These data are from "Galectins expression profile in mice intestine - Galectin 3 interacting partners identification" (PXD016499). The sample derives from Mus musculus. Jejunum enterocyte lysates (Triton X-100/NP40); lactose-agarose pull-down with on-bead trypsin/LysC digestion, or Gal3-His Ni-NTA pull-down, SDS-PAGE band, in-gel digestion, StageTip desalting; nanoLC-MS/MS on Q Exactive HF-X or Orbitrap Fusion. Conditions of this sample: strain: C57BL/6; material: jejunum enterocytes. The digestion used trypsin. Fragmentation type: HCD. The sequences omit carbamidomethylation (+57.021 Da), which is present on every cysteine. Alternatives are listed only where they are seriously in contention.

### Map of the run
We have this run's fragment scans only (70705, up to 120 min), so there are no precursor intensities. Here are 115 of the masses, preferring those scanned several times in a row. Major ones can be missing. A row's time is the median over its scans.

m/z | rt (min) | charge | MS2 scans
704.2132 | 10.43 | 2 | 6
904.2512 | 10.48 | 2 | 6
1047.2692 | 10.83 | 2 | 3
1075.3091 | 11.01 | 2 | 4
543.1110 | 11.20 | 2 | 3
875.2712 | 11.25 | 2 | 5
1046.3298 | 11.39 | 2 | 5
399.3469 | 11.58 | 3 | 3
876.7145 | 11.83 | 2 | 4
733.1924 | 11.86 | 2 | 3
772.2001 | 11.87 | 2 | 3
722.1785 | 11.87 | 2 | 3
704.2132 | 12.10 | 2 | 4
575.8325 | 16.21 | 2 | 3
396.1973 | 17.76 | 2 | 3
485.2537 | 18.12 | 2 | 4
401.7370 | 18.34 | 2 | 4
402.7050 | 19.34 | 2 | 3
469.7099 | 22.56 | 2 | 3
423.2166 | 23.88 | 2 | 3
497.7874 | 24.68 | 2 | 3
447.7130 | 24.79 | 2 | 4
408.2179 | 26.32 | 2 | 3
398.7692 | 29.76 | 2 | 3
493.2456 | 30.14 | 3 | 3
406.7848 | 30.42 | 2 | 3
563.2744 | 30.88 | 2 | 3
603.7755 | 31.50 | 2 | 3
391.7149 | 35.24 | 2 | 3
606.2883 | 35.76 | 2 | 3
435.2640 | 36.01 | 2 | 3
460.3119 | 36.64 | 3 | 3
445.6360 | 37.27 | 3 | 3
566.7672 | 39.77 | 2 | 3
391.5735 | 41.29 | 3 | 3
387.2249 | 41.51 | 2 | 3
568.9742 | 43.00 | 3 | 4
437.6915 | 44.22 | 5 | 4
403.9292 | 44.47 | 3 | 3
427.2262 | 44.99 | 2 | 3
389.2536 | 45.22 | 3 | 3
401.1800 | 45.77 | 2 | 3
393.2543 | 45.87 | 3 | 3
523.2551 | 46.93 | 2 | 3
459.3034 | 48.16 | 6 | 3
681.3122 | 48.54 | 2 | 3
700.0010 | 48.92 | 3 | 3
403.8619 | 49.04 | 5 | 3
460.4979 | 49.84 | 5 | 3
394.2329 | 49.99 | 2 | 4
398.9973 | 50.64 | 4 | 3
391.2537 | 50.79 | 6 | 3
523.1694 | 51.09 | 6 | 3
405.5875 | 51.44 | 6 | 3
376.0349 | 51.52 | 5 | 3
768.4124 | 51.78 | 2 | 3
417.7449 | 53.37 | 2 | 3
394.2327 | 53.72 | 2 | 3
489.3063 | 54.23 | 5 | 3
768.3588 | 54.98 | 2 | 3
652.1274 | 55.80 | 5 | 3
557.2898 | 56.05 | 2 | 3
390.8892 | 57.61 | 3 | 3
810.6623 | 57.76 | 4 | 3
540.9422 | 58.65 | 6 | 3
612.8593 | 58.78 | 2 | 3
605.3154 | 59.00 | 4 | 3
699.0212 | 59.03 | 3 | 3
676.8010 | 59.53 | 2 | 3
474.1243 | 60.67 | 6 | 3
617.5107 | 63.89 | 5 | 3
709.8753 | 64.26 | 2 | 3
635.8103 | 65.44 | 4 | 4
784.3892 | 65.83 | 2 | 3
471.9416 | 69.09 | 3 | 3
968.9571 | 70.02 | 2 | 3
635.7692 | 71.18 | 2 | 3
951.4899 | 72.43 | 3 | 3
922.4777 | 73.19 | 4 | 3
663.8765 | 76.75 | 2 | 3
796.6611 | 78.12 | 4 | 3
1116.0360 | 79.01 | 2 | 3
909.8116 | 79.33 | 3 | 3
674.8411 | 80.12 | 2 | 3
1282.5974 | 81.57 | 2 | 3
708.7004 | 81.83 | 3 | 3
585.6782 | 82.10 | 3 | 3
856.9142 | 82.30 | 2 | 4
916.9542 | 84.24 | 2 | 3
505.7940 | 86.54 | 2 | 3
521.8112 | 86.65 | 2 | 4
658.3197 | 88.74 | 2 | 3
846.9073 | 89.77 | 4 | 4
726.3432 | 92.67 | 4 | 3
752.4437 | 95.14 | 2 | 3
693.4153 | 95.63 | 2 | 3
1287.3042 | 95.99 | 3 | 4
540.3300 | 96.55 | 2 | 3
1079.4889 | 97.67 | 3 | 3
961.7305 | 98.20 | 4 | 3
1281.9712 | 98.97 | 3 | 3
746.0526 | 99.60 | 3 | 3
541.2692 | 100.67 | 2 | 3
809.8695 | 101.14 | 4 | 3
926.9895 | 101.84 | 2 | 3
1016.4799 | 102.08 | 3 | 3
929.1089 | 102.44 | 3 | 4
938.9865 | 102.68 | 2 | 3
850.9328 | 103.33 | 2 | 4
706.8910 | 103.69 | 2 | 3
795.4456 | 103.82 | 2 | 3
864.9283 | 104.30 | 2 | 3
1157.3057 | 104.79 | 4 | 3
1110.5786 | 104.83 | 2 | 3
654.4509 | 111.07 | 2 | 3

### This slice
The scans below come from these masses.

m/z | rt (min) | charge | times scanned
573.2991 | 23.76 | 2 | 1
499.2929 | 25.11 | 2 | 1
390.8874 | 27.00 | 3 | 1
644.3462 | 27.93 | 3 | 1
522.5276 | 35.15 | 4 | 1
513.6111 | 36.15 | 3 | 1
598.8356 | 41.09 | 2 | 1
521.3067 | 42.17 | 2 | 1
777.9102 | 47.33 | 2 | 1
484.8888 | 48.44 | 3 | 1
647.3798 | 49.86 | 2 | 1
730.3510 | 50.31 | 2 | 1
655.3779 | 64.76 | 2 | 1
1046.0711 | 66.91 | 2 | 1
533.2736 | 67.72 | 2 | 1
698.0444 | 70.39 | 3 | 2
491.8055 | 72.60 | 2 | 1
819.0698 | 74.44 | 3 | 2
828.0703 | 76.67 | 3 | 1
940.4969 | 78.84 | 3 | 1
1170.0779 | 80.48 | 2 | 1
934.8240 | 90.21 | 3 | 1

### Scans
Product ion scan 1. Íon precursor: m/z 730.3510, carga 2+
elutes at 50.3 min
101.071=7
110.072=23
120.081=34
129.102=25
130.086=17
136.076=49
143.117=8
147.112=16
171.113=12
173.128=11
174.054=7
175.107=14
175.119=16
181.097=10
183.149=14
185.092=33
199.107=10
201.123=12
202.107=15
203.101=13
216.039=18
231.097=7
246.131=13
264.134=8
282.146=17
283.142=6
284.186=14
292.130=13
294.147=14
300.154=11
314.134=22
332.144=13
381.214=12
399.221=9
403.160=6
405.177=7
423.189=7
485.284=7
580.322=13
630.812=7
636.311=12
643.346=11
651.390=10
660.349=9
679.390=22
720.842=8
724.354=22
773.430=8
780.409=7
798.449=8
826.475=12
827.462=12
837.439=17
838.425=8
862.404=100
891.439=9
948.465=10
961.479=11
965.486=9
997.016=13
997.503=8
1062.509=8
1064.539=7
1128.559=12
Interpreted peaks: 147.112 y1; 294.147 y2; 423.189 y3; 724.354 y6; 837.439 y7; 965.486 y8; 1128.559 y9; 203.101 b2; 332.144 b3; 129.102 y1-18; 130.086 y1-17; 405.177 y3-18; 948.465 y8-17; 185.092 b2-18; 314.134 b3-18; 175.107 a2; 101.071 immonium Q; 136.076 immonium Y
Possible peptides:
- TTEYQLSTLEM(+15.99)K (prob. 99%)

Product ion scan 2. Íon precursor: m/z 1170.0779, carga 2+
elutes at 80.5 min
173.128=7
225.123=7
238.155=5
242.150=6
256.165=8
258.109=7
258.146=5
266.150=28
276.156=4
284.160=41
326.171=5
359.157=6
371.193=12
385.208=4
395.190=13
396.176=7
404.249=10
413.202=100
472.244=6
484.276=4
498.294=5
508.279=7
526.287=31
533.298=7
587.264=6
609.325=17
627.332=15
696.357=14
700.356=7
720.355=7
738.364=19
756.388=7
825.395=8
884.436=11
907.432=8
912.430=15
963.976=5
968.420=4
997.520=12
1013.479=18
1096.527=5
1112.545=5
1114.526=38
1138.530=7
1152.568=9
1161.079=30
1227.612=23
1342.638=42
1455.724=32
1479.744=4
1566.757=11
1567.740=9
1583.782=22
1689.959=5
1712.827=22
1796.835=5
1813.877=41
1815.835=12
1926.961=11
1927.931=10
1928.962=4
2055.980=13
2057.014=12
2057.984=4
Interpreted peaks: 276.156 y2; 404.249 y3; 533.298 y4; 696.357 y5; 825.395 y6; 912.430 y7; 1013.479 y8; 1114.526 y9; 1227.612 y10; 1342.638 y11; 1455.724 y12; 1583.782 y13; 1712.827 y14; 1813.877 y15; 907.432 y15^2+; 1926.961 y16; 963.976 y16^2+; 2055.980 y17; 284.160 b2; 413.202 b3; 526.287 b4; 627.332 b5; 884.436 b7; 997.520 b8; 1112.545 b9; 258.146 y2-18; 1096.527 y9-18; 1566.757 y13-17; 1796.835 y15-17; 266.150 b2-18; 395.190 b3-18; 396.176 b3-17; 508.279 b4-18; 609.325 b5-18; 738.364 b6-18; 256.165 a2; 385.208 a3; 498.294 a4; 1161.079 precursor-18^2+; 242.150 QL internal; 258.109 QE internal; 359.157 TEQ internal; 371.193 QEI internal; 472.244 QEIT internal
Possible peptides:
- (+42.01)-IQEITEQLDITTSEYEKEK (prob. 75%)

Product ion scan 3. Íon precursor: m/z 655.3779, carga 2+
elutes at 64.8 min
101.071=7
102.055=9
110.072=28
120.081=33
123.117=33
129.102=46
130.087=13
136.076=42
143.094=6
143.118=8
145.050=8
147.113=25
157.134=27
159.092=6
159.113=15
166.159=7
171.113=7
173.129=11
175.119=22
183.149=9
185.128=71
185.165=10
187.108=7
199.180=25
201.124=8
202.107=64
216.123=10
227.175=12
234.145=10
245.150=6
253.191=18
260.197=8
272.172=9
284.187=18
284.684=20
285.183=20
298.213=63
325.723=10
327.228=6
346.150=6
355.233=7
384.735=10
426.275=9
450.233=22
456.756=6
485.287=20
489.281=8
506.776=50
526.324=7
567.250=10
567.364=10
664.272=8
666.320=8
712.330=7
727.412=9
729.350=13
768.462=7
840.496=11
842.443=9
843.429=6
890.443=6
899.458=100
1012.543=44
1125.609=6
Interpreted peaks: 147.113 y1; 234.145 y2; 729.350 y6; 842.443 y7; 899.458 y8; 450.233 y8^2+; 1012.543 y9; 506.776 y9^2+; 185.128 b2; 298.213 b3; 129.102 y1-18; 130.087 y1-17; 712.330 y6-17; 157.134 a2; 143.118 LG-28 internal; 159.113 VS-28 internal; 171.113 LG internal; 187.108 VS internal; 199.180 IL-28 internal; 227.175 IL internal; 355.233 AILG internal; 102.055 immonium E; 110.072 immonium H
Possible peptides:
- LAILGIH(+15.99)NEVSK (prob. 70%)

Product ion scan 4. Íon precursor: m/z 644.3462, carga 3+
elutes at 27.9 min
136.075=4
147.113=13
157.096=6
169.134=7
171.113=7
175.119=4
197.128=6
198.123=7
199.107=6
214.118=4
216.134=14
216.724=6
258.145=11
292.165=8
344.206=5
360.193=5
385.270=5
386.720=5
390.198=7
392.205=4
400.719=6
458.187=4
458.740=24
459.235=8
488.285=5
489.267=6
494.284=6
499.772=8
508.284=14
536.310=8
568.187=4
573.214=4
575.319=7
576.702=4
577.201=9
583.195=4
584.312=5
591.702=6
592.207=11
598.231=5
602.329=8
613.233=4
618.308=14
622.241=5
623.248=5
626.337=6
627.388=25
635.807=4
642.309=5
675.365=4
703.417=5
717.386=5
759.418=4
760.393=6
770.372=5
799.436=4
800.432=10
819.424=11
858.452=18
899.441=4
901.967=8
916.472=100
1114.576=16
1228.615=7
Interpreted peaks: 147.113 y1; 675.365 y6; 819.424 y8; 916.472 y9; 458.740 y9^2+; 1114.576 y11; 1228.615 y12; 760.393 y14^2+; 858.452 y16^2+; 901.967 y17^2+; 216.134 b2; 157.096 b3^2+; 575.319 b5; 703.417 b6; 508.284 b9^2+; 258.145 y2-17; 899.441 y9-17; 198.123 b2-18; 199.107 b2-17; 800.432 b7-17; 400.719 b7-17^2+; 499.772 b9-17^2+; 169.134 PV-28 internal; 197.128 PV internal; 292.165 YK internal; 360.193 PVY internal; 458.187 PGSSE internal; 488.285 PVYK internal; 602.329 PVYKN internal; 136.075 immonium Y
Possible peptides:
- KSPVYKNPTPGSSELAQK (prob. 99%)

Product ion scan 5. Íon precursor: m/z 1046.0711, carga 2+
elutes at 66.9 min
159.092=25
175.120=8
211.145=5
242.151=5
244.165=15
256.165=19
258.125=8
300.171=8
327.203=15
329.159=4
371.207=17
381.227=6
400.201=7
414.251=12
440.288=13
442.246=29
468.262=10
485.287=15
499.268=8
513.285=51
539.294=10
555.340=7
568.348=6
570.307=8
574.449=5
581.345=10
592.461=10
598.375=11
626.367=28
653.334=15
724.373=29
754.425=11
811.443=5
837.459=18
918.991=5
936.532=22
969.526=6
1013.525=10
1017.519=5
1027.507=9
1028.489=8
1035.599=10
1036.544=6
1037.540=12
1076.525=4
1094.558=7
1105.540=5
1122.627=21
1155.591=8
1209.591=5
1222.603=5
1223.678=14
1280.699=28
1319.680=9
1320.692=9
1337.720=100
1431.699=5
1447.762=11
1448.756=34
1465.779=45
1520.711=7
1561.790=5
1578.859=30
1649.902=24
Interpreted peaks: 244.165 y2; 381.227 y3; 539.294 y5; 653.334 y6; 724.373 y7; 837.459 y8; 936.532 y9; 1035.599 y10; 1122.627 y11; 1223.678 y12; 1280.699 y13; 1337.720 y14; 1465.779 y15; 1578.859 y16; 1649.902 y17; 256.165 b3; 442.246 b4; 513.285 b5; 626.367 b6; 754.425 b7; 811.443 b8; 969.526 b10; 1320.692 y14-17; 1447.762 y15-18; 1448.756 y15-17; 414.251 a4; 485.287 a5; 598.375 a6; 242.151 LQ internal; 258.125 WA internal; 300.171 LW internal; 371.207 ALW internal; 499.268 WALQ internal; 159.092 immonium W
Possible peptides:
- AALWALQGGTSVVIANGTHPK (prob. 99%)

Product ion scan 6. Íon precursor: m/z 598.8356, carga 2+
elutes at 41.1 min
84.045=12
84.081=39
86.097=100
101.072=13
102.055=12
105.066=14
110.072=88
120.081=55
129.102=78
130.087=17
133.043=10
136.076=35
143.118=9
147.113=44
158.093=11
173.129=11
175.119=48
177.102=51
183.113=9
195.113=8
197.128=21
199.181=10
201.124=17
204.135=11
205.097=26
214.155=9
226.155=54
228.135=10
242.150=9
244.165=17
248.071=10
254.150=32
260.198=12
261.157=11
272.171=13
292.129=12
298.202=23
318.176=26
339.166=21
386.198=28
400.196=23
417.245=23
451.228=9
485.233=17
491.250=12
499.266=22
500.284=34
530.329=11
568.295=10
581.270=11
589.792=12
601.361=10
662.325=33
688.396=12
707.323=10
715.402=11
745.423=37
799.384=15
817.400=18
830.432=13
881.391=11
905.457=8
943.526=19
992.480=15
Interpreted peaks: 147.113 y1; 261.157 y2; 500.284 y5; 715.402 y7; 830.432 y8; 943.526 y9; 254.150 b2; 129.102 y1-18; 130.087 y1-17; 386.198 y4-17; 226.155 a2; 84.081 immonium K-17; 86.097 immonium L/I
Possible peptides:
- (+26.02)-NILDSKPAANK (prob. 80%)

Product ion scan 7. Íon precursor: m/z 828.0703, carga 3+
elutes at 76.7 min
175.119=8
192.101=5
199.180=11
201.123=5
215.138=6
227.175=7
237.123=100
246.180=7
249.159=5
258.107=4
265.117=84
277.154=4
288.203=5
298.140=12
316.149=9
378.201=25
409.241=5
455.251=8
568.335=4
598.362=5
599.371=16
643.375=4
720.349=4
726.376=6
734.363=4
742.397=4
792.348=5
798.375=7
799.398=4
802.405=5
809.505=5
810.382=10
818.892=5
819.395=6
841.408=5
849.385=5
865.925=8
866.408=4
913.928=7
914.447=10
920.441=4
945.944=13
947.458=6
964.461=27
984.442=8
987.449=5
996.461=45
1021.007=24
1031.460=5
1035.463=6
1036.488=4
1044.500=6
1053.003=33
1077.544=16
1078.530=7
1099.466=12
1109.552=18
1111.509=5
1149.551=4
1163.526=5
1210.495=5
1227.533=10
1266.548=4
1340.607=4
Interpreted peaks: 246.180 y2; 409.241 y3; 726.376 y6; 841.408 y7; 720.349 y12^2+; 865.925 y14^2+; 945.944 y15^2+; 996.461 y16^2+; 1053.003 y17^2+; 1109.552 y18^2+; 265.117 b2; 378.201 b3; 964.461 y16-64^2+; 987.449 y16-18^2+; 1021.007 y17-64^2+; 1044.500 y17-17^2+; 1077.544 y18-64^2+; 734.363 b6-18; 237.123 a2; 199.180 II-28 internal; 215.138 IT internal; 227.175 II internal; 249.159 YI-28 internal; 277.154 YI internal
Possible peptides:
- TYIITCQYDVLRDDGLM(+15.99)YVK (prob. 99%)

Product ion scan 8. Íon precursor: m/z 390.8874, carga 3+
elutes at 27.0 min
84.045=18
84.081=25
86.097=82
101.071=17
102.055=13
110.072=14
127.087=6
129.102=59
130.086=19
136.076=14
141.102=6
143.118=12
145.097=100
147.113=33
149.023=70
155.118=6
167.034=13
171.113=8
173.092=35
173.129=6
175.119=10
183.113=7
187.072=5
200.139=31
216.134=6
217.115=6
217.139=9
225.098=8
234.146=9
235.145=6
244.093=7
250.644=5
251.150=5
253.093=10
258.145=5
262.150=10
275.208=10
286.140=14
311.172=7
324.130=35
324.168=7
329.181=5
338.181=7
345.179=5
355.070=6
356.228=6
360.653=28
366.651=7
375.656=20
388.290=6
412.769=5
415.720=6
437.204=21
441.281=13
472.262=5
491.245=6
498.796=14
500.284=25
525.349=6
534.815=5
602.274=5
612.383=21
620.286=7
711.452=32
Interpreted peaks: 147.113 y1; 500.284 y5; 250.644 y5^2+; 415.720 y8^2+; 472.262 y9^2+; 129.102 y1-18; 130.086 y1-17; 200.139 a2; 84.081 immonium K-17; 86.097 immonium L/I
Possible peptides:
- NILDSKPAANK (prob. 90%)
Likely also present: TADGIVSHLKK [z=3] - 173.092 b2; 275.208 y2; 388.290 y3; 525.349 y4; 612.383 y5; 711.452 y6

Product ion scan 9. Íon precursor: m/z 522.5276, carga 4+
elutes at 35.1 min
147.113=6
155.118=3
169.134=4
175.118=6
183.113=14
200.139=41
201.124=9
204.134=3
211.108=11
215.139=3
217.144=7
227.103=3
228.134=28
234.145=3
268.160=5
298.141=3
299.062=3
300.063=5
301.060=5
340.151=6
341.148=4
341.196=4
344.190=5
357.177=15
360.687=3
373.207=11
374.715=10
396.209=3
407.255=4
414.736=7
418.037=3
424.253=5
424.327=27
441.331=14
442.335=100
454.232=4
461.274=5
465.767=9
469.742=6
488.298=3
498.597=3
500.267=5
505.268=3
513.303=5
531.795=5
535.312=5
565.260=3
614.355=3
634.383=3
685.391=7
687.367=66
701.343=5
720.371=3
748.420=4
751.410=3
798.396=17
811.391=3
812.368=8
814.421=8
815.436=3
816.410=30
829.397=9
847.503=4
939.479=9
Interpreted peaks: 147.113 y1; 204.134 y2; 341.196 y3; 701.343 y6; 829.397 y7; 407.255 b3; 535.312 b4; 268.160 b4^2+; 634.383 b5; 748.420 b6; 374.715 b6^2+; 847.503 b7; 424.253 b7^2+; 531.795 b9^2+; 811.391 y7-18; 812.368 y7-17; 465.767 b8-18^2+
Possible peptides:
- RHLQVNVTNPVQCSLHGK (prob. 90%)
Likely also present: NLEPENLSK [z=2] - 228.134 b2; 234.145 y2; 357.177 b3; 454.232 b4; 461.274 y4; 687.367 y6; 816.410 y7

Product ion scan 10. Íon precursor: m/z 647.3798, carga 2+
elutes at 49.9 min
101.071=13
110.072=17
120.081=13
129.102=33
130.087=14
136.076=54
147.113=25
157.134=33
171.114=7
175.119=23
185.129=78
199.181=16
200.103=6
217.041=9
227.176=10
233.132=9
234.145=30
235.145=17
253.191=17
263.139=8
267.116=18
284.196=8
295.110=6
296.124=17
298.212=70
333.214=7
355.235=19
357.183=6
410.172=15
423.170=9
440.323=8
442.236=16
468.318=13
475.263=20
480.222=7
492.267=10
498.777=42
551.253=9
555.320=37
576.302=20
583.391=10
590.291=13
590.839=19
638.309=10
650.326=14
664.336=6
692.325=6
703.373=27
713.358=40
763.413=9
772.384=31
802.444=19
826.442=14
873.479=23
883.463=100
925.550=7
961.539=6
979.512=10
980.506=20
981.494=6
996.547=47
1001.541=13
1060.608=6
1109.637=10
Interpreted peaks: 147.113 y1; 234.145 y2; 333.214 y3; 576.302 y5; 713.358 y6; 357.183 y6^2+; 826.442 y7; 883.463 y8; 442.236 y8^2+; 996.547 y9; 498.777 y9^2+; 1109.637 y10; 555.320 y10^2+; 590.839 y11^2+; 185.129 b2; 298.212 b3; 468.318 b5; 961.539 b9; 1060.608 b10; 129.102 y1-18; 130.087 y1-17; 979.512 y9-17; 157.134 a2; 440.323 a5; 171.114 LG internal; 199.181 IL-28 internal; 227.176 IL internal; 284.196 ILG internal; 355.235 AILG internal; 480.222 HNEV internal; 110.072 immonium H
Possible peptides:
- LAILGIHNEVSK (prob. 99%)

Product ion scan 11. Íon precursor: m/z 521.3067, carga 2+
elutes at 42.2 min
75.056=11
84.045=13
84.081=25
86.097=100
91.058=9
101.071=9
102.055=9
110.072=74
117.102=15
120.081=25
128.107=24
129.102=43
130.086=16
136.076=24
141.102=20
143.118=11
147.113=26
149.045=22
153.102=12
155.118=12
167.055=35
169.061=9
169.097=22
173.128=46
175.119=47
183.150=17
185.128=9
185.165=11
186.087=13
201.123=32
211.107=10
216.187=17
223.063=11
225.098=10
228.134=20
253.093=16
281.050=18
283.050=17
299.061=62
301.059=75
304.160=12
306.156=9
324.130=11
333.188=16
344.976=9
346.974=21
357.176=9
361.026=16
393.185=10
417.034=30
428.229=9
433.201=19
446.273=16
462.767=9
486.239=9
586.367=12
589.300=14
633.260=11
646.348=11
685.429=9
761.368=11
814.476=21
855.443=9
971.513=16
Interpreted peaks: 175.119 y1; 586.367 y5; 685.429 y6; 814.476 y7; 228.134 b2; 357.176 b3; 462.767 y8-18^2+; 211.107 b2-17; 84.045 immonium E-18; 86.097 immonium L/I; 101.071 immonium Q; 102.055 immonium E
Possible peptides:
- VQEVVQALR (prob. 99%)
Likely also present: VTPAHSPIDAEIGTR [z=3] - 201.123 b2; 333.188 y3; 446.273 y4; 646.348 y6; 971.513 y9

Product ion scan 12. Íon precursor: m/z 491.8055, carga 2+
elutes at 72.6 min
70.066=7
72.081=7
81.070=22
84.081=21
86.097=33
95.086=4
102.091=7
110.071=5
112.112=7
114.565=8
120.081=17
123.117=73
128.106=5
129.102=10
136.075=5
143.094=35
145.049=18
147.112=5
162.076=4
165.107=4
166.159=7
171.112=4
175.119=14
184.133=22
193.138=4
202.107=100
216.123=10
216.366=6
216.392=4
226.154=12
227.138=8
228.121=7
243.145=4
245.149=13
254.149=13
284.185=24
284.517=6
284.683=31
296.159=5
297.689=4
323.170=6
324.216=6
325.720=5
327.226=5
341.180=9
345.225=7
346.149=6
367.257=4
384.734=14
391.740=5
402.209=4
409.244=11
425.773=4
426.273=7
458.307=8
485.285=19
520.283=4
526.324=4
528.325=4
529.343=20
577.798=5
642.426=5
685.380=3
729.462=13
Interpreted peaks: 175.119 y1; 345.225 y3; 458.307 y4; 529.343 y5; 642.426 y6; 729.462 y7; 254.149 b2; 341.180 b3; 323.170 b3-18; 112.112 a1; 226.154 a2; 86.097 immonium L/I
Possible peptides:
- (+26.02)-LNSLAIGLR (prob. 85%)

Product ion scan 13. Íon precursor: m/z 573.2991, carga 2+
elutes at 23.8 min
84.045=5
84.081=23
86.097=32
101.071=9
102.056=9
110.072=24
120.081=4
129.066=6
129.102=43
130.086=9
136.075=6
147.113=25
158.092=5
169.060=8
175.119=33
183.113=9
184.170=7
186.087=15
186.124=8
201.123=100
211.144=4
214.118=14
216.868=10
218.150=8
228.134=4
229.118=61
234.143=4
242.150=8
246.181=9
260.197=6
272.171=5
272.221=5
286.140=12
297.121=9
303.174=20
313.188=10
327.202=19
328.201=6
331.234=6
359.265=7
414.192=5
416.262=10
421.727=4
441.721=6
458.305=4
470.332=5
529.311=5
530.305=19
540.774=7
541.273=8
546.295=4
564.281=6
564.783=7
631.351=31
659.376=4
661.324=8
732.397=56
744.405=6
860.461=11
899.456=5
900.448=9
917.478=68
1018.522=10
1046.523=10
Interpreted peaks: 175.119 y1; 303.174 y2; 416.262 y3; 530.305 y4; 631.351 y5; 732.397 y6; 860.461 y7; 917.478 y8; 1046.523 y9; 229.118 b2; 286.140 b3; 414.192 b4; 158.092 y1-17; 421.727 y7-18^2+; 899.456 y8-18; 900.448 y8-17; 201.123 a2; 564.783 precursor-17^2+; 186.087 GQ internal; 228.134 NL internal; 242.150 LQ internal; 84.045 immonium E-18; 86.097 immonium L/I; 101.071 immonium Q; 102.056 immonium E
Possible peptides:
- VEGQTTNLQR (prob. 99%)

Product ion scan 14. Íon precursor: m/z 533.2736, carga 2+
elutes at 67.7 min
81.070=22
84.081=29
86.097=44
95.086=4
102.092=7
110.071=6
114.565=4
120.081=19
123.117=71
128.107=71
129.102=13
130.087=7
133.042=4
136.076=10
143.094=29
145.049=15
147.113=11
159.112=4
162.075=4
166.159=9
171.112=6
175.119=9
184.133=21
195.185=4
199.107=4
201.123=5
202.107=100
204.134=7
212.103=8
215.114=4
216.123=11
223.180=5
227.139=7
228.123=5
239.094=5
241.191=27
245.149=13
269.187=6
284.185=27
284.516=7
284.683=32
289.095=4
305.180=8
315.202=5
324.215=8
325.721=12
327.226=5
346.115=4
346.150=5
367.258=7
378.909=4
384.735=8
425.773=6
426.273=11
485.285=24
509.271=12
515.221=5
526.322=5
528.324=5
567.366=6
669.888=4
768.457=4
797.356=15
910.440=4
Interpreted peaks: 147.113 y1; 204.134 y2; 305.180 y3; 509.271 y5; 797.356 y7; 910.440 y8; 269.187 b2; 129.102 y1-18; 130.087 y1-17; 128.107 a1; 241.191 a2; 346.115 CQG internal; 84.081 immonium K-17; 86.097 immonium L/I; 120.081 immonium F; 133.042 immonium C(cam)
Possible peptides:
- (+42.01)-IICQGFTGK (prob. 75%)

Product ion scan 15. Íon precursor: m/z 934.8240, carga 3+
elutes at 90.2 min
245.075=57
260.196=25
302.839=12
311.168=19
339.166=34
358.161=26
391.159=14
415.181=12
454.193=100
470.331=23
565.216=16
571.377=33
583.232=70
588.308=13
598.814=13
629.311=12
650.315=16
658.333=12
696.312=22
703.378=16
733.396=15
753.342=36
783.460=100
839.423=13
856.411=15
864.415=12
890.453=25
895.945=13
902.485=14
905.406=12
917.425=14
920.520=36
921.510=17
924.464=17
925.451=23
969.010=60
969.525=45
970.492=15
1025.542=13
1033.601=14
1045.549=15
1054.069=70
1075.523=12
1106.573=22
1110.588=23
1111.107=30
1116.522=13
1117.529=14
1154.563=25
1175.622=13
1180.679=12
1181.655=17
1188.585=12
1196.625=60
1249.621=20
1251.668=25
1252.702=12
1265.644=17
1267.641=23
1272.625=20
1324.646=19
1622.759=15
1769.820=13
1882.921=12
Interpreted peaks: 260.196 y2; 470.331 y4; 571.377 y5; 783.460 y7; 920.520 y8; 1033.601 y9; 1180.679 y10; 969.010 y17^2+; 1025.542 y18^2+; 1054.069 y19^2+; 1110.588 y20^2+; 339.166 b3; 454.193 b4; 583.232 b5; 696.312 b6; 753.342 b7; 1622.759 b15; 1769.820 b16; 1882.921 b17; 1116.522 b20^2+; 1045.549 y19-17^2+; 565.216 b5-18; 311.168 a3; 245.075 DE internal; 358.161 LDE internal; 415.181 DELG internal
Possible peptides:
- (-17.03)-QNLDELGIGTYHNIAFIHPDTPIIK (prob. 99%)

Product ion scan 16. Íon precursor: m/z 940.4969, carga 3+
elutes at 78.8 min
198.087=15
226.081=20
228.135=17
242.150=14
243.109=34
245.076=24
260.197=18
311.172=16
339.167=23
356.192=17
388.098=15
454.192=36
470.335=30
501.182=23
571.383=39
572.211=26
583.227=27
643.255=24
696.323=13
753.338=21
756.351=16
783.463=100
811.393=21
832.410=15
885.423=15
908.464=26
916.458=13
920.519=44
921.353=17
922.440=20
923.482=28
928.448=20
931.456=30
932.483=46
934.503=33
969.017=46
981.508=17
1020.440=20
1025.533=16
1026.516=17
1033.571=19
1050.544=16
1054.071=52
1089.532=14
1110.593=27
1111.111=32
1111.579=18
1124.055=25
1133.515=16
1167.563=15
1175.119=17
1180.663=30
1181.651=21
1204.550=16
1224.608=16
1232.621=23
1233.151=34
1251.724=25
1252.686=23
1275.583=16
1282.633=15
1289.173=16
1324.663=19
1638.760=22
Against scan 15, the neutral mass is about 17.02 Da heavier. Shared peaks include scan 15's y2, y4, y5, y7, y8, y10, y17^2+ and y19^2+. Shifted by that mass: that scan's b3 to 356.192.
Interpreted peaks: 260.197 y2; 470.335 y4; 571.383 y5; 783.463 y7; 920.519 y8; 1180.663 y10; 1251.724 y11; 969.017 y17^2+; 1054.071 y19^2+; 1175.119 y21^2+; 1289.173 y23^2+; 243.109 b2; 356.192 b3; 226.081 b2-17; 339.167 b3-17; 454.192 b4-17; 583.227 b5-17; 696.323 b6-17; 753.338 b7-17; 811.393 b15-18^2+; 885.423 b16-17^2+; 934.503 precursor-18^3+; 228.135 NL internal; 245.076 DE internal
Possible peptides:
- QNLDELGIGTYHNIAFIHPDTPIIK (prob. 99%)

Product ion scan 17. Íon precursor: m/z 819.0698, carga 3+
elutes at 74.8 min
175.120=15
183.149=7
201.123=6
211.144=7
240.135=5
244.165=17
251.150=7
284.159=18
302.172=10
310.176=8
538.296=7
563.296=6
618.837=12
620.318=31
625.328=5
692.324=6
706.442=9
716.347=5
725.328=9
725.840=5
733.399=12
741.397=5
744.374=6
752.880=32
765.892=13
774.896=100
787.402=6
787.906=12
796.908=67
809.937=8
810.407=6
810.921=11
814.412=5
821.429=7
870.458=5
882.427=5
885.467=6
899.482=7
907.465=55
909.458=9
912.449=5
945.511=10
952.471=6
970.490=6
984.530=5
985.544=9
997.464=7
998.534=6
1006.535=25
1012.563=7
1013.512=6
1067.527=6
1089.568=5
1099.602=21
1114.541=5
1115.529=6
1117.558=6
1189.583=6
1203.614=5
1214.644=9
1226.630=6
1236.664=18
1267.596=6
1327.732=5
Interpreted peaks: 175.120 y1; 563.296 y5; 620.318 y6; 733.399 y7; 907.465 y9; 1006.535 y10; 1267.596 y12; 970.490 b9; 1117.558 b10; 725.328 b13^2+; 1089.568 y11-64; 1203.614 y12-64; 952.471 b9-18; 909.458 b17-18^2+
Possible peptides:
- GSEKPLEQTFANM(+15.99)VSSLGSGMIR (prob. 90%)
Likely also present: STLVHSLFLTDLYK [z=2] - 302.172 b3; 310.176 y2; 538.296 b5; 625.328 b6; 899.482 y7; 1099.602 y9; 1214.644 b11; 1236.664 y10; 1327.732 b12

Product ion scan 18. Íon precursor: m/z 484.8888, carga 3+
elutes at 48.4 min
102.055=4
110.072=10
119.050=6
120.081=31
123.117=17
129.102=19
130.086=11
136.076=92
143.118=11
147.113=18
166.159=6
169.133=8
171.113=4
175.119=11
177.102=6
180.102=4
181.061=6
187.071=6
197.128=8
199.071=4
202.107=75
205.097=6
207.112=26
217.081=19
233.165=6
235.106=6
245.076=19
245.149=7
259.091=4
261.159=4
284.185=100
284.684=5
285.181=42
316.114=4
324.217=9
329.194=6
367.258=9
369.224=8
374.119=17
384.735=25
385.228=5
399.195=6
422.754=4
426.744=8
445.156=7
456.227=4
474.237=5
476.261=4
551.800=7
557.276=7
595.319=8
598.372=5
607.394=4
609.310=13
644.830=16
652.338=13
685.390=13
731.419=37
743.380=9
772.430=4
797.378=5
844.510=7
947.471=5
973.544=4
Interpreted peaks: 175.119 y1; 456.227 y4; 557.276 y5; 743.380 y7; 947.471 y9; 474.237 y9^2+; 245.076 b2; 217.081 a2; 102.055 immonium E; 110.072 immonium H; 120.081 immonium F
Possible peptides:
- DEGGFGFSVTHGSR (prob. 90%)

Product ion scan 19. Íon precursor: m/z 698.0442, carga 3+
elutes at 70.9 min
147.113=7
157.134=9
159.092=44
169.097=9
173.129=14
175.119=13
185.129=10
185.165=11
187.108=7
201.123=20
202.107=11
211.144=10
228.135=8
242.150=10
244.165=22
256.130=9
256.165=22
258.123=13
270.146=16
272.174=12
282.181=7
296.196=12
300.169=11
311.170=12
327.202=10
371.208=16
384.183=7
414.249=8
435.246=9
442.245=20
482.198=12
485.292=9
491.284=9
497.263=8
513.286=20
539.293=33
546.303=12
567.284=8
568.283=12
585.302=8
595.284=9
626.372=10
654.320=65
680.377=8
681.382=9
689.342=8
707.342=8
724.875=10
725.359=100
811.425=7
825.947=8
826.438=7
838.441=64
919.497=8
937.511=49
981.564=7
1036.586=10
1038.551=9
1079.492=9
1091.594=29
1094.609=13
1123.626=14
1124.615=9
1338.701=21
Relative to scan 5, the neutral mass is about 0.98 Da heavier. Recurring here: scan 5's b3, b4, b5, b6, y2 and y5. Moved by the same mass: that scan's y6 to 654.320, y7 to 725.359, y8 to 838.441, y9 to 937.511, y10 to 1036.586.
Interpreted peaks: 147.113 y1; 244.165 y2; 539.293 y5; 654.320 y6; 725.359 y7; 838.441 y8; 937.511 y9; 1036.586 y10; 1338.701 y14; 825.947 y17^2+; 256.165 b3; 442.245 b4; 513.286 b5; 626.372 b6; 707.342 y7-18; 919.497 y9-18; 724.875 y15-18^2+; 414.249 a4; 157.134 AL-28 internal; 169.097 SV-18 internal; 185.129 AL internal; 187.108 SV internal; 242.150 LQ internal; 258.123 WA internal; 272.174 LW-28 internal; 300.169 LW internal; 371.208 ALW internal; 159.092 immonium W
Possible peptides:
- AALWALQGGTSVVIAN(+0.98)GTHPK (prob. 99%)

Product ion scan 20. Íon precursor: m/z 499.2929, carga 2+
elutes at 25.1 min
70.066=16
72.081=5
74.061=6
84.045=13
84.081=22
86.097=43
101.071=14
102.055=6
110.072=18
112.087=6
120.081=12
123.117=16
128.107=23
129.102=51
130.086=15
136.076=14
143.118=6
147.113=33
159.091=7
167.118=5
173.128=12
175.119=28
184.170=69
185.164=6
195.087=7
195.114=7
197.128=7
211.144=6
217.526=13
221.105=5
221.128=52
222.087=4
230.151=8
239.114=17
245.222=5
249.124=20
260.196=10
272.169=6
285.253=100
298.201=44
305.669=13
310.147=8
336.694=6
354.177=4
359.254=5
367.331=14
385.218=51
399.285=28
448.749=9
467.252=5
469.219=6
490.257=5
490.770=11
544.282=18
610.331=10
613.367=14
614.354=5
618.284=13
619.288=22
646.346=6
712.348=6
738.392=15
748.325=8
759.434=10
Interpreted peaks: 147.113 y1; 260.196 y2; 613.367 y5; 385.218 b3; 610.331 b5; 305.669 b5^2+; 738.392 b6; 129.102 y1-18; 130.086 y1-17; 354.177 PQQ internal; 70.066 immonium P; 84.045 immonium Q-17; 84.081 immonium K-17; 86.097 immonium L/I; 101.071 immonium Q; 112.087 immonium R-17
Possible peptides:
- RLDPQQIK (prob. 90%)

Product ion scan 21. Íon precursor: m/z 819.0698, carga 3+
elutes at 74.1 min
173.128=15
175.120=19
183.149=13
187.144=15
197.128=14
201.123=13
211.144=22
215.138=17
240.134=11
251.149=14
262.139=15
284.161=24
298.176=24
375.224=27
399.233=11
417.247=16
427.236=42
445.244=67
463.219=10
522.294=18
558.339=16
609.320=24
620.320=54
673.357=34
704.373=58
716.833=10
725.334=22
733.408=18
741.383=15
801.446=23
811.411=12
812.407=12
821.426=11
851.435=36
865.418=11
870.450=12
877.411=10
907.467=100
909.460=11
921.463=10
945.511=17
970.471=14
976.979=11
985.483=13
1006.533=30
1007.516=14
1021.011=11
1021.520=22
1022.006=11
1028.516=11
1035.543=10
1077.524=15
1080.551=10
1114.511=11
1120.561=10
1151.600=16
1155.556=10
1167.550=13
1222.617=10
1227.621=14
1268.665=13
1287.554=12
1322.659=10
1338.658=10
Same precursor as scan 17. Shared peaks include scan 17's b9, b13^2+, y1, y6, y7, y9 and y10.
Interpreted peaks: 175.120 y1; 620.320 y6; 733.408 y7; 907.467 y9; 1006.533 y10; 1338.658 y13; 741.383 b7; 970.471 b9; 725.334 b13^2+; 851.435 b8-18; 716.833 b13-17^2+
Possible peptides:
- GSEKPLEQTFANM(+15.99)VSSLGSGMIR (prob. 90%)

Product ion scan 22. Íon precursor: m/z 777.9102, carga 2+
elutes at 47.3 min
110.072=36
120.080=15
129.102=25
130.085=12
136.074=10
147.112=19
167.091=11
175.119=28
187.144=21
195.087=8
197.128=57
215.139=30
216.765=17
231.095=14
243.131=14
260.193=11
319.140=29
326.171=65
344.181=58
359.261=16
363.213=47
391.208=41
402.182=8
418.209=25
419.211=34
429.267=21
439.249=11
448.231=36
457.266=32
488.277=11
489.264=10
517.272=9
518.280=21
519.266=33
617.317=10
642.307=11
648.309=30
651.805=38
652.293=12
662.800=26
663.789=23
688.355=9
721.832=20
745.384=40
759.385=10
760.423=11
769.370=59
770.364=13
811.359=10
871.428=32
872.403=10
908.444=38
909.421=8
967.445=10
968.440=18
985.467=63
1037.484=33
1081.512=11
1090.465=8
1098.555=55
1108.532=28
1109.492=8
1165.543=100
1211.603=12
Interpreted peaks: 147.112 y1; 489.264 y4; 871.428 y7; 985.467 y8; 1098.555 y9; 215.139 b2; 344.181 b3; 457.266 b4; 129.102 y1-18; 130.085 y1-17; 967.445 y8-18; 968.440 y8-17; 1081.512 y9-17; 197.128 b2-18; 326.171 b3-18; 439.249 b4-18; 187.144 a2; 429.267 a4; 110.072 immonium H
Possible peptides:
- LTEIINTQH(+15.99)ENVK (prob. 70%)

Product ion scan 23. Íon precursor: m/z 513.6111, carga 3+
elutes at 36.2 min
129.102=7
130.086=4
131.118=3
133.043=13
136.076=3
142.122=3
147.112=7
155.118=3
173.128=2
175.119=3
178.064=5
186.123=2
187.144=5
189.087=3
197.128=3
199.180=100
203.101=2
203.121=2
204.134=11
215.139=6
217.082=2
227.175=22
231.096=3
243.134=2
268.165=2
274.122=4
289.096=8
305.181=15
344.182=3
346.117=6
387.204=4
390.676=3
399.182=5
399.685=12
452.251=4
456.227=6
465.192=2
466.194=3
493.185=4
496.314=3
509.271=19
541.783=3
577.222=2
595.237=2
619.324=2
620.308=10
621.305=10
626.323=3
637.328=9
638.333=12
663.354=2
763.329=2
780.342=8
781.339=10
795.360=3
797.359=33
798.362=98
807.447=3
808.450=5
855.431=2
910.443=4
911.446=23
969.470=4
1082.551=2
Interpreted peaks: 147.112 y1; 626.323 y5; 855.431 y7; 969.470 y8; 1082.551 y9; 541.783 y9^2+; 215.139 b2; 344.182 b3; 129.102 y1-18; 130.086 y1-17; 197.128 b2-18; 187.144 a2
Possible peptides:
- LTEIINTQHENVK (prob. 90%)
Likely also present: IICQGFTGK [z=2] - 204.134 y2; 227.175 b2; 305.181 y3; 387.204 b3; 452.251 y4; 509.271 y5; 637.328 y6; 797.359 y7; 910.443 y8

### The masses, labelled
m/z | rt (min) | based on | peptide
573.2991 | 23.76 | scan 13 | VEGQTTNLQR
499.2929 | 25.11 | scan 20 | RLDPQQIK
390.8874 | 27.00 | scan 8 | NILDSKPAANK
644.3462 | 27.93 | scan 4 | KSPVYKNPTPGSSELAQK
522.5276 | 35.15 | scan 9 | RHLQVNVTNPVQCSLHGK
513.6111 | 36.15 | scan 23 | LTEIINTQHENVK
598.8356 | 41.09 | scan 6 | (+26.02)-NILDSKPAANK (uncertain)
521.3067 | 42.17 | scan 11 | VQEVVQALR
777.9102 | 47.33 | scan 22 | LTEIINTQH(+15.99)ENVK (uncertain)
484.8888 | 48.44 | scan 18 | DEGGFGFSVTHGSR
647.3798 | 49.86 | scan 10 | LAILGIHNEVSK
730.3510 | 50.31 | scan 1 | TTEYQLSTLEM(+15.99)K
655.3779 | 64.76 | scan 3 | LAILGIH(+15.99)NEVSK (uncertain)
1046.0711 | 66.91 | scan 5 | AALWALQGGTSVVIANGTHPK
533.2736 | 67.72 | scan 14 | (+42.01)-IICQGFTGK (uncertain)
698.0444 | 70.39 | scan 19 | AALWALQGGTSVVIAN(+0.98)GTHPK
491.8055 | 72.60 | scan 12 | (+26.02)-LNSLAIGLR
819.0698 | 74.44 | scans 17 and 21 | GSEKPLEQTFANM(+15.99)VSSLGSGMIR
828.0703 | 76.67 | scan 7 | TYIITCQYDVLRDDGLM(+15.99)YVK
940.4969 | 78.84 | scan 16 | QNLDELGIGTYHNIAFIHPDTPIIK
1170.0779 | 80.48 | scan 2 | (+42.01)-IQEITEQLDITTSEYEKEK (uncertain)
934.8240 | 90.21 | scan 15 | (-17.03)-QNLDELGIGTYHNIAFIHPDTPIIK